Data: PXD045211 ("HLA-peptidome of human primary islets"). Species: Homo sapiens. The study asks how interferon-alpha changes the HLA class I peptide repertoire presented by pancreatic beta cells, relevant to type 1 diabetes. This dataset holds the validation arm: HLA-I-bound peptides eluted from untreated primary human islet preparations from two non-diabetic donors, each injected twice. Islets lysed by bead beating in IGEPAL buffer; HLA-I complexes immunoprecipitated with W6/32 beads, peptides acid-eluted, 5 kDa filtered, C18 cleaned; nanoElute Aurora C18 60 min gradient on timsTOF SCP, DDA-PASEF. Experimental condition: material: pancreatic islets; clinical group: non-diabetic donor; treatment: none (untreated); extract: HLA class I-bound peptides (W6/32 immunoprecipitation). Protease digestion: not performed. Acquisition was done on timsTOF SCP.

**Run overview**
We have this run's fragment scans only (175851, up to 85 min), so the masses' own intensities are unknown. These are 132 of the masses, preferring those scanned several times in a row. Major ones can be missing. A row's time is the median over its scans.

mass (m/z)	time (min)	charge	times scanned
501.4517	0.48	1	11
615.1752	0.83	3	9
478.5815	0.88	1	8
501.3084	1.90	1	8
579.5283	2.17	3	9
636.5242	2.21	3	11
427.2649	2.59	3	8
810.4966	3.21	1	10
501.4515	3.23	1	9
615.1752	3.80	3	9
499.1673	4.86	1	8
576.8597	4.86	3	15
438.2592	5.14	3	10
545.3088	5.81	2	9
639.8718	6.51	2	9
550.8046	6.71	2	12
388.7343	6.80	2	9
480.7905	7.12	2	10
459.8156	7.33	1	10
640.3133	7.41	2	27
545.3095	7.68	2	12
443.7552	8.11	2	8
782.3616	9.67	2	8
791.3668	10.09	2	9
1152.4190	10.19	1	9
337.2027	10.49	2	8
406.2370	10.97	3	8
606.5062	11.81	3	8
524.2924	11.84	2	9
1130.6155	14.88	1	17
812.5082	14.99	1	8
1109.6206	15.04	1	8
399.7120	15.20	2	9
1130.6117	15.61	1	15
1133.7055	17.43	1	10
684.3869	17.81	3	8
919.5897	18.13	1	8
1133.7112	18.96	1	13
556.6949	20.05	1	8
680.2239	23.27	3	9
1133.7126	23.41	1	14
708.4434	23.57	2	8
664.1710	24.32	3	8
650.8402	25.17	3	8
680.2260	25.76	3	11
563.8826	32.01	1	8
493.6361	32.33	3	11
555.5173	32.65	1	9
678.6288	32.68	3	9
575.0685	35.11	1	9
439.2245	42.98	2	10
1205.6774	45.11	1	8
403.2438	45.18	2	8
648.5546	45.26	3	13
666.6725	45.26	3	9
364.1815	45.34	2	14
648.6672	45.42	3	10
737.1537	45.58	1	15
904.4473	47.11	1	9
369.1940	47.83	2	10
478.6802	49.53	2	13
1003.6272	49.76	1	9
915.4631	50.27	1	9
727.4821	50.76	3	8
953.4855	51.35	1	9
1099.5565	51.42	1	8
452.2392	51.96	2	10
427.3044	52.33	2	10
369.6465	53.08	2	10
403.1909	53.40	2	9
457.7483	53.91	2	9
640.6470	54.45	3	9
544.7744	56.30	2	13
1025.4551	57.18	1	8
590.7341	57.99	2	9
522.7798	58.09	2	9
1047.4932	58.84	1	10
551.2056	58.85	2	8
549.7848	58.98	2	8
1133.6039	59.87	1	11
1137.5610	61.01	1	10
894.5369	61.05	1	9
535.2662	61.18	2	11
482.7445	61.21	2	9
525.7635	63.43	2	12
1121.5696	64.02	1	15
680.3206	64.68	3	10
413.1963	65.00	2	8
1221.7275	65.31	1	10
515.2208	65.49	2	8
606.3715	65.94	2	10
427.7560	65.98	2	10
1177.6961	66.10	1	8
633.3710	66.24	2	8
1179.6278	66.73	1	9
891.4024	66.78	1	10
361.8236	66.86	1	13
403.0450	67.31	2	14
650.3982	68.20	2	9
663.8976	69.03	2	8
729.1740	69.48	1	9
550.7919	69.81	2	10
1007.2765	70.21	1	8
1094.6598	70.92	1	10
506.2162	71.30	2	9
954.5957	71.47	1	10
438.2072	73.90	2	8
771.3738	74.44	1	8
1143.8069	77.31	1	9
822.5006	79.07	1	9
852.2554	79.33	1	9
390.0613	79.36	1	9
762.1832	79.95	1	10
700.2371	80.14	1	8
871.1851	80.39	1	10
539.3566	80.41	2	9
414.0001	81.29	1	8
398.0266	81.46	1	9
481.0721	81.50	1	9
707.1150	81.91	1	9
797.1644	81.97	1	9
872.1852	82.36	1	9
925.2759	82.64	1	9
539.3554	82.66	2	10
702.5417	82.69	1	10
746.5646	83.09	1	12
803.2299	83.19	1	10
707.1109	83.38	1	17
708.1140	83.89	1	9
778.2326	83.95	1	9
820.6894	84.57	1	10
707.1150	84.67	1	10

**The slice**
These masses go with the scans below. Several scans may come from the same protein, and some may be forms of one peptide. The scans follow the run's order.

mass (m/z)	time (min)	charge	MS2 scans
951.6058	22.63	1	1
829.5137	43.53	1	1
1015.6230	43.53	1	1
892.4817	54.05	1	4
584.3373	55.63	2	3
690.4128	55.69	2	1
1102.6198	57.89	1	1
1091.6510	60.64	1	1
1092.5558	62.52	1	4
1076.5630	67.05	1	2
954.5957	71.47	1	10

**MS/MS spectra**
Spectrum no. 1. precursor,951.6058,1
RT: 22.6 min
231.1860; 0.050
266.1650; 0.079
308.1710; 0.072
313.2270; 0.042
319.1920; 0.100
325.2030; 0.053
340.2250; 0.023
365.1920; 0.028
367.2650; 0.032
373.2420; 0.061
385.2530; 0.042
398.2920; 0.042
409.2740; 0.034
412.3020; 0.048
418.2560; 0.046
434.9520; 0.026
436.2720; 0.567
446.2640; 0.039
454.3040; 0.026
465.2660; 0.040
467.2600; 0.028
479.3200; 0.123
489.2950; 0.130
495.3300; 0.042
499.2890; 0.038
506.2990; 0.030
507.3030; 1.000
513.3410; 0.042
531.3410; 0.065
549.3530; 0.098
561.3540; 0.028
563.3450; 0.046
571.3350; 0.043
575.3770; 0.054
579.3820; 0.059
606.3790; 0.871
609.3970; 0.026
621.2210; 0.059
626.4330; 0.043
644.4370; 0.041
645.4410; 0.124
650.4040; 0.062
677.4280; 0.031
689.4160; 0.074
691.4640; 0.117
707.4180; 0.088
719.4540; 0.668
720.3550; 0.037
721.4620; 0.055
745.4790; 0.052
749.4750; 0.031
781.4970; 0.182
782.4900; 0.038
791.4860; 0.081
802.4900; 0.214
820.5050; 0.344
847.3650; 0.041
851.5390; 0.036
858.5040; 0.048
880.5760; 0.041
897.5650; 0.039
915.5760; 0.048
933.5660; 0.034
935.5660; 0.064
Peak annotations:
ion	m/z
y6+	644.4370
y7+ +H	781.4970
y8+ +V	880.5760
b3+ +AVH	308.1710
b4+ +K	436.2720
b5+ +A	507.3030
b6+ +V	606.3790
b7+ +L	719.4540
b8+ +T	820.5050
y6-H2O+	626.4330
b4-H2O+	418.2560
b5-H2O+	489.2950
b8-H2O+	802.4900
a7+	691.4640
precursor-H2O+	933.5660
int. HK	266.1650
y7+ isotope	782.4900
Top candidate: AVHKAVLTI
Confidence: firm

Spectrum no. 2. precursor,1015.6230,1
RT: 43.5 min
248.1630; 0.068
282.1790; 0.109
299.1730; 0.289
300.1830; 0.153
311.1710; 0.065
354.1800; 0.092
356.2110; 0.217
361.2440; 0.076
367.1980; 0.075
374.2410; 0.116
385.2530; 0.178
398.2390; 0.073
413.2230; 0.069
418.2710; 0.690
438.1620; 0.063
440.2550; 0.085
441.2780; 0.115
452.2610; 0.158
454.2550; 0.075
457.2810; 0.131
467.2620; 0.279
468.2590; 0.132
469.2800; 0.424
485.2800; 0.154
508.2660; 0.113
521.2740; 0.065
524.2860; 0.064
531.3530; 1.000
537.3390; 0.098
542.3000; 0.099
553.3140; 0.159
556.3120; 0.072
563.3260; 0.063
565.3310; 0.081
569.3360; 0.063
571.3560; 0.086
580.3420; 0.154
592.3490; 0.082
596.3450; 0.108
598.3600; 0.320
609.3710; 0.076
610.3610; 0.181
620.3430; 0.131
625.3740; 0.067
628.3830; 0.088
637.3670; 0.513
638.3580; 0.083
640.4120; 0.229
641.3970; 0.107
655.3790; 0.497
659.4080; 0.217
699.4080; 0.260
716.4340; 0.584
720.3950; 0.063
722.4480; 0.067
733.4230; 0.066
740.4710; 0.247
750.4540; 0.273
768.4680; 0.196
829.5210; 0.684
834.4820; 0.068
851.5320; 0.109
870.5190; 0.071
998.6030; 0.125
Peak annotations:
ion	m/z
y2+ +TK	248.1630
y3+ +I	361.2440
y4+ +G	418.2710
y5+ +L	531.3530
y6+ +Q	659.4080
y7+ +G	716.4340
y8+ +L	829.5210
b5+	485.2800
b6+ +L	598.3600
b7+ +G	655.3790
b8+ +I	768.4680
y6-H2O+	641.3970
y7-NH3+	699.4080
b5-H2O+	467.2620
b5-NH3+	468.2590
b6-H2O+	580.3420
b7-H2O+	637.3670
b7-NH3+	638.3580
b8-H2O+	750.4540
a5+	457.2810
a8+	740.4710
precursor-NH3+	998.6030
int. LGQ	299.1730
int. LGIT	385.2530
int. VLGQ	398.2390
Top candidate: SVLGQLGITK
Confidence: firm

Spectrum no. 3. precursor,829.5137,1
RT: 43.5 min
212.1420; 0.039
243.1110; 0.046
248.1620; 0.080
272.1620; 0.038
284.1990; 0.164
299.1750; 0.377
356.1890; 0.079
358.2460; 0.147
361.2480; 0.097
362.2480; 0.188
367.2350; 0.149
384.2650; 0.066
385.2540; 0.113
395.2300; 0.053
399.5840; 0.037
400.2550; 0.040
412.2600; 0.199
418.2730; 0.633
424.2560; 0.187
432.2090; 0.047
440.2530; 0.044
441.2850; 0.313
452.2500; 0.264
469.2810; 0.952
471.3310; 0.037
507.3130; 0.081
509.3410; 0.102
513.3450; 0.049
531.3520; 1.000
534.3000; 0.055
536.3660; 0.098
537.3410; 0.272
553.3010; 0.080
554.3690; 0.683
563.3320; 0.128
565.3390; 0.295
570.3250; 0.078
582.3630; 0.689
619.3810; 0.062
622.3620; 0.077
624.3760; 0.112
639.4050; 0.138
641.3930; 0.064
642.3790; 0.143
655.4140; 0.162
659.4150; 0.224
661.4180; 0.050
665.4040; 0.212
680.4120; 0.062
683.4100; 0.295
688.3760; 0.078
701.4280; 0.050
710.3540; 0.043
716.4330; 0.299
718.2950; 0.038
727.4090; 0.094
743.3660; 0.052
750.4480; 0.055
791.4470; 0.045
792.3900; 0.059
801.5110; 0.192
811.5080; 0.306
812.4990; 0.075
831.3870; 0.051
Against scan 2, this peptide measures about 186.11 Da lighter. Shared peaks include scan 2's y2+, y3+, y4+, y5+, y6+ and y7+. Shifted by that mass: that scan's b5+ to 299.1750 (b3+ here), b6+ to 412.2600 (b4+ here), b7+ to 469.2810 (b5+ here), b8+ to 582.3630 (b6+ here).
Peak annotations:
ion	m/z
y2+ +TK	248.1620
y3+ +I	361.2480
y4+ +G	418.2730
y5+ +L	531.3520
y6+ +Q	659.4150
y7+ +G	716.4330
b3+ +LGQ	299.1750
b4+ +L	412.2600
b5+ +G	469.2810
b6+ +I	582.3630
b7+ +T	683.4100
y4-H2O+	400.2550
y5-H2O+	513.3450
y6-H2O+	641.3930
y6-NH3+	642.3790
b4-NH3+	395.2300
b5-NH3+	452.2500
b6-NH3+	565.3390
b7-H2O+	665.4040
a4+	384.2650
a5+	441.2850
a6+	554.3690
a7+	655.4140
precursor-H2O+	811.5080
precursor-NH3+	812.4990
int. GIT	272.1620
int. LGI	284.1990
int. LGIT	385.2540
Top candidate: LGQLGITK
Confidence: firm

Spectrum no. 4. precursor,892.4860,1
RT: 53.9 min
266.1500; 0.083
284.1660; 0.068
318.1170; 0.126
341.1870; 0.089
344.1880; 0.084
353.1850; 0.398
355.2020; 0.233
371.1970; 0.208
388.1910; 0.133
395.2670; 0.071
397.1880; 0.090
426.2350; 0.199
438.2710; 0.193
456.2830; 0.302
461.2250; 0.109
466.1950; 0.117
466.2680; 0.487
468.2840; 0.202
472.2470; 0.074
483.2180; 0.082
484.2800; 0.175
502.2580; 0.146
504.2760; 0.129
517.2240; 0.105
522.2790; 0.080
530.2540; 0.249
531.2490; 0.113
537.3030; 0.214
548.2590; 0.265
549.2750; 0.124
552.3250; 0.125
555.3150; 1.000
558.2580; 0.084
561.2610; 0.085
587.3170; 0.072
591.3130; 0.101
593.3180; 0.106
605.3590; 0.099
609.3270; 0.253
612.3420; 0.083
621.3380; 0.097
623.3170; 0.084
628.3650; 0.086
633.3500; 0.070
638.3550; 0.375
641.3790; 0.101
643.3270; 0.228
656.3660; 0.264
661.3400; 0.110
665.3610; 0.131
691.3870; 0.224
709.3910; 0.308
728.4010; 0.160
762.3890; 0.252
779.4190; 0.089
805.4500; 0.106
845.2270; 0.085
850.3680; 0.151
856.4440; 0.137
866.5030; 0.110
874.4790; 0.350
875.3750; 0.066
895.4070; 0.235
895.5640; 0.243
Peak annotations:
ion	m/z
y6+	609.3270
y8+ +PV	805.4500
b3+ +SPV	284.1660
b4+ +S	371.1970
b5+ +I	484.2800
b6+ +A	555.3150
b7+ +T	656.3660
y5-H2O+	504.2760
y6-H2O+	591.3130
b4-H2O+	353.1850
b5-H2O+	466.2680
b6-H2O+	537.3030
b7-H2O+	638.3550
b8-H2O+	709.3910
a5+	456.2830
a7+	628.3650
precursor-H2O+	874.4790
int. PVSIA	468.2840
Top candidate: SPVSIATAF
Confidence: firm

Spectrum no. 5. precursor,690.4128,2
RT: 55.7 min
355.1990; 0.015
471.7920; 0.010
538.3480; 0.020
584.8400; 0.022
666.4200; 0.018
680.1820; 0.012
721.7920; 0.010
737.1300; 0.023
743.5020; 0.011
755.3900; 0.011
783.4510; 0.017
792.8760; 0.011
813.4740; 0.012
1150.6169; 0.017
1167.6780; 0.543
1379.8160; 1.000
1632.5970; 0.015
Peak annotations:
ion	m/z
y4+	538.3480
y5+ +Q	666.4200
y6+ +F	813.4740
y9+ +PEK	1167.6780
y9-NH3+	1150.6169
precursor+	1379.8160
int. PEK	355.1990
Top candidate: VIPEKFQHILR
Confidence: good

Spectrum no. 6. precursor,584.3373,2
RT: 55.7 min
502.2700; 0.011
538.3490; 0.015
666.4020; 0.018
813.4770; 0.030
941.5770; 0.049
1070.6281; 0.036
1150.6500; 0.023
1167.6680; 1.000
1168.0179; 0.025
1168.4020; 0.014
Peak annotations:
ion	m/z
y4+	538.3490
y5+ +Q	666.4020
y6+ +F	813.4770
y7+ +K	941.5770
y8+ +E	1070.6281
b4+	502.2700
precursor+	1167.6680
Top candidate: PEKFQHILR
Confidence: good

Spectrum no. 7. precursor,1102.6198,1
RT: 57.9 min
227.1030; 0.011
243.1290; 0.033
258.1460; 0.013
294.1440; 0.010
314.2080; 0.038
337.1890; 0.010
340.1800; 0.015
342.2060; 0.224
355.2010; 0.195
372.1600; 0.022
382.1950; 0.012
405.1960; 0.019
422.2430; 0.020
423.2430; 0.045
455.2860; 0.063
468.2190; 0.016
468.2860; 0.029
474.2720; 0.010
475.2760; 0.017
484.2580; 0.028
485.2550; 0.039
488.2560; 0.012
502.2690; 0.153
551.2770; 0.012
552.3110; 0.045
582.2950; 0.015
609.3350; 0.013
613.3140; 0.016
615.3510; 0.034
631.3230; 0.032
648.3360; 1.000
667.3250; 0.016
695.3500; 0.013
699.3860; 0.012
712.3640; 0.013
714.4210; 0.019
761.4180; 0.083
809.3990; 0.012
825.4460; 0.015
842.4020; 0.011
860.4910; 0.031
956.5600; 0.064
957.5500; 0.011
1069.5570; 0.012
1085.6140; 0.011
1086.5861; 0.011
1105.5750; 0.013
Peak annotations:
ion	m/z
y2+ +FQ	294.1440
y3+ +K	422.2430
y4+ +E	551.2770
y5+ +P	648.3360
y6+ +I	761.4180
y7+ +V	860.4910
b2+ +[Acetyl]-SL	243.1290
b3+ +V	342.2060
b4+ +I	455.2860
b8+	956.5600
y5-NH3+	631.3230
a3+	314.2080
precursor-NH3+	1085.6140
int. PE	227.1030
int. EK	258.1460
int. PEK-H2O	337.1890
int. PEK	355.2010
int. IPEK	468.2860
int. PEKF	502.2690
b8+ isotope	957.5500
Top candidate: [Acetyl]-SLVIPEKFQ
Confidence: firm

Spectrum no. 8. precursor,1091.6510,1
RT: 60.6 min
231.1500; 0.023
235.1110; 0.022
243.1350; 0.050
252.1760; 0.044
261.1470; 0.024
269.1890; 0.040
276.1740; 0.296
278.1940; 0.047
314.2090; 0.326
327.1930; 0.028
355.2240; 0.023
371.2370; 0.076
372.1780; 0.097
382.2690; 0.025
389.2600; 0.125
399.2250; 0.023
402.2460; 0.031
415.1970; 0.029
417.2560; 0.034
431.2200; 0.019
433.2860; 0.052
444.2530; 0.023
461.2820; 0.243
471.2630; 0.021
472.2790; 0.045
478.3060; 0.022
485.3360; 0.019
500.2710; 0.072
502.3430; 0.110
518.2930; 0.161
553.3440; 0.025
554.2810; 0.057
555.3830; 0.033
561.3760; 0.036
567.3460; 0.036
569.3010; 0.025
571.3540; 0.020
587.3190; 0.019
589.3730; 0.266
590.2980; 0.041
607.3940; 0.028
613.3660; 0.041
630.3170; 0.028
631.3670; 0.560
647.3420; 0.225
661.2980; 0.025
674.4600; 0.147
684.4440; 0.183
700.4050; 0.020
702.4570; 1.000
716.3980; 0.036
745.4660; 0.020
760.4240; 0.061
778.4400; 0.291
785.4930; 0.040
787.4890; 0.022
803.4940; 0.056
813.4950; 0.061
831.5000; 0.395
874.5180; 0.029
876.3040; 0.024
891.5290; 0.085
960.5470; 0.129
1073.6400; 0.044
Peak annotations:
ion	m/z
y2+ +EL	261.1470
y5+ +KLE	631.3670
y6+ +F	778.4400
y7+ +I	891.5290
b3+ +SLI	314.2090
b4+ +F	461.2820
b5+ +K	589.3730
b6+ +L	702.4570
b7+ +E	831.5000
b8+ +E	960.5470
y2-H2O+	243.1350
y3-H2O+	372.1780
y5-H2O+	613.3660
y6-H2O+	760.4240
b5-H2O+	571.3540
b6-H2O+	684.4440
b7-H2O+	813.4950
a4+	433.2860
a5+	561.3760
a6+	674.4600
precursor-H2O+	1073.6400
int. FK	276.1740
int. KLE	371.2370
int. IFK	389.2600
int. KLEE	500.2710
int. LIFK	502.3430
int. FKLE	518.2930
Top candidate: SLIFKLEEL
Confidence: firm

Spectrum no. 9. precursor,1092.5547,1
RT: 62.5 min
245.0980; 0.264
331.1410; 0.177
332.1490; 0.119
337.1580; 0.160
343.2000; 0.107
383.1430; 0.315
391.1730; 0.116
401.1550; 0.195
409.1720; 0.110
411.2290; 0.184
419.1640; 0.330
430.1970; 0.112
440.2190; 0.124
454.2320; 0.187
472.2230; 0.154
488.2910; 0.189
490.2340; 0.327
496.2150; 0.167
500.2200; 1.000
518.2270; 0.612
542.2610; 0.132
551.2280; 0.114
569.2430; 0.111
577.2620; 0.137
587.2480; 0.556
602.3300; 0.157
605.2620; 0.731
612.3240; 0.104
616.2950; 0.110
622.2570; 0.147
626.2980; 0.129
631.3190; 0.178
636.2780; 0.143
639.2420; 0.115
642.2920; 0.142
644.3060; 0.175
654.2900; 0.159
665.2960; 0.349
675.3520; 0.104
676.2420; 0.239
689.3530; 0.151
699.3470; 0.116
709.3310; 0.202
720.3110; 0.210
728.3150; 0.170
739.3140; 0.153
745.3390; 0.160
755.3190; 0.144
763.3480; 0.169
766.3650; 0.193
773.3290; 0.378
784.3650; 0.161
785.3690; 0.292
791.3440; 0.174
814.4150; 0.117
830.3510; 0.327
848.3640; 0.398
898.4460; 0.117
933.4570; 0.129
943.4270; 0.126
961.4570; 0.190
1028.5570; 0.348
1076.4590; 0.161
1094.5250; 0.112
Peak annotations:
ion	m/z
y4+	488.2910
b2+ +M[Oxidation]P	245.0980
b4+ +SS	419.1640
b5+ +V	518.2270
b6+ +S	605.2620
b7+ +W	791.3440
b8+ +G	848.3640
b9+ +I	961.4570
b5-CH4SO+	454.2320
b5-H2O+	500.2200
b6-H2O+	587.2480
b7-H2O+	773.3290
b8-CH4SO+	784.3650
b8-H2O+	830.3510
b9-H2O+	943.4270
a4+	391.1730
a5+	490.2340
a6+	577.2620
a7+	763.3480
a9+	933.4570
precursor-CH4SO+	1028.5570
int. SWG	331.1410
int. PSSVSW	644.3060
Top candidate: M[Oxidation]PSSVSWGIL
Confidence: firm

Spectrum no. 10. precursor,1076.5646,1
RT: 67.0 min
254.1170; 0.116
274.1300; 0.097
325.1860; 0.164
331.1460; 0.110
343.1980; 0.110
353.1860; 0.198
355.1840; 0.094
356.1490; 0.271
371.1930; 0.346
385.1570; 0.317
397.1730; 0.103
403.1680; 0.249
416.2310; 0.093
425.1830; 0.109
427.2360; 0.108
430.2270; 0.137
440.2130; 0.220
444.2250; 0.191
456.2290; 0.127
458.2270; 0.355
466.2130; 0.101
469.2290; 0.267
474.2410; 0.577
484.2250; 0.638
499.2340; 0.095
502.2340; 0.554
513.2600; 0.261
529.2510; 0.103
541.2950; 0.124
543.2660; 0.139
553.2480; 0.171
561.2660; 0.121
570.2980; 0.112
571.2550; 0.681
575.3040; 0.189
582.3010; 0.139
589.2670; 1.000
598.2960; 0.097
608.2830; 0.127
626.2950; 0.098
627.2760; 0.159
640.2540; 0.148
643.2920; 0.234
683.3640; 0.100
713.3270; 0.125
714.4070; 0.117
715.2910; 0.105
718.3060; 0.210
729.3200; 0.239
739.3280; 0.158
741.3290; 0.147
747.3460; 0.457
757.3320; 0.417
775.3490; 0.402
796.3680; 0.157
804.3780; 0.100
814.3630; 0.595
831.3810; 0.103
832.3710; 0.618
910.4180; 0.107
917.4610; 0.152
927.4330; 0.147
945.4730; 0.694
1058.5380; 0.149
Against scan 9, the neutral mass is about 15.99 Da lighter. Moved by the same mass: that scan's b4+ to 403.1680, b5+ to 502.2340, b6+ to 589.2670, b7+ to 775.3490, b8+ to 832.3710.
Peak annotations:
ion	m/z
b4+	403.1680
b5+ +V	502.2340
b6+ +S	589.2670
b7+ +W	775.3490
b8+ +G	832.3710
b5-H2O+	484.2250
b6-H2O+	571.2550
b7-H2O+	757.3320
b8-H2O+	814.3630
b9-H2O+	927.4330
a5+	474.2410
a6+	561.2660
a7+	747.3460
a8+	804.3780
precursor-H2O+	1058.5380
int. SWG	331.1460
int. PSSV	371.1930
int. SWGI	444.2250
int. PSSVS	458.2270
Top candidate: MPSSVSWGIL
Confidence: firm

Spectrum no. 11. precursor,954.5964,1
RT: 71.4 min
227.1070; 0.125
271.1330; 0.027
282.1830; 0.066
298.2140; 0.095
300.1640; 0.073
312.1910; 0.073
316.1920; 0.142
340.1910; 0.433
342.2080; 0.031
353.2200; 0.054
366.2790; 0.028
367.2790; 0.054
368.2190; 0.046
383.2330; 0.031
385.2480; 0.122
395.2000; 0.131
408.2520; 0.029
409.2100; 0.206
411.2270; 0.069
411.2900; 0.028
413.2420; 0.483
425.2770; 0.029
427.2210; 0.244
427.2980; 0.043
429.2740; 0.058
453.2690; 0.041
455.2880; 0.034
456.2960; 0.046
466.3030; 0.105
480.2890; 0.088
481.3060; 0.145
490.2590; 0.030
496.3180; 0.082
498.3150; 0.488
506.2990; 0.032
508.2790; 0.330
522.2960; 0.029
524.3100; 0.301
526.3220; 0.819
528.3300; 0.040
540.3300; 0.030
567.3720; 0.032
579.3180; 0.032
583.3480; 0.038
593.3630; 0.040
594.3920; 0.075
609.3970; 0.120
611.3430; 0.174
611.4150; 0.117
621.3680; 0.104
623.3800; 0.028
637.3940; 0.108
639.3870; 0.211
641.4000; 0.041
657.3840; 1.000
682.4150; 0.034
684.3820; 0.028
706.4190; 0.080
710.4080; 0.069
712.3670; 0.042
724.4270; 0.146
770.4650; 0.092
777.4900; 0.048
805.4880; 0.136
Peak annotations:
ion	m/z
y4+	429.2740
y7+ +DIL	770.4650
b4+	413.2420
b5+ +L	526.3220
b6+ +P	623.3800
b7+ +T	724.4270
b7-H2O+	706.4190
a4+	385.2480
int. LPT	312.1910
int. DIL	342.2080
int. ILPT	425.2770
Top candidate: LADILPTLV
Confidence: tentative
Alternatives: ILADLLPSL [speculative]; IALDLTPVI [speculative]
More than one sequence is compatible with the scan.

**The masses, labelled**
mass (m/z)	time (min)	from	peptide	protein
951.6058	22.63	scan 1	AVHKAVLTI	SERPINA1
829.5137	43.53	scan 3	LGQLGITK	SERPINA1
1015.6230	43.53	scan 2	SVLGQLGITK	SERPINA1
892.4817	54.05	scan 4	SPVSIATAF	SERPINA1
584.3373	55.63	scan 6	PEKFQHILR	RPS18
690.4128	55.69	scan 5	VIPEKFQHILR	RPS18
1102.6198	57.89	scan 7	[Acetyl]-SLVIPEKFQ	RPS18
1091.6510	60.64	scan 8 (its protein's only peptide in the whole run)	SLIFKLEEL	SLC35C2 (rests on one peptide)
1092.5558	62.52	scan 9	M[Oxidation]PSSVSWGIL	SERPINA1
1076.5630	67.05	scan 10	MPSSVSWGIL	SERPINA1
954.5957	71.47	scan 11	LADILPTLV (only a guess)	-

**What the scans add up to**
- Scans 1, 2, 3, 4, 9 and 10: 5 peptides of Alpha-1-antitrypsin (SERPINA1, P01009). These scans cover residues 1-10, 77-85, 325-334 and 356-364 of its 418 residues.
- Scans 5, 6 and 7: 3 peptides of Small ribosomal subunit protein uS13 (RPS18, P62269). These scans cover residues 2-14 of its 152 residues.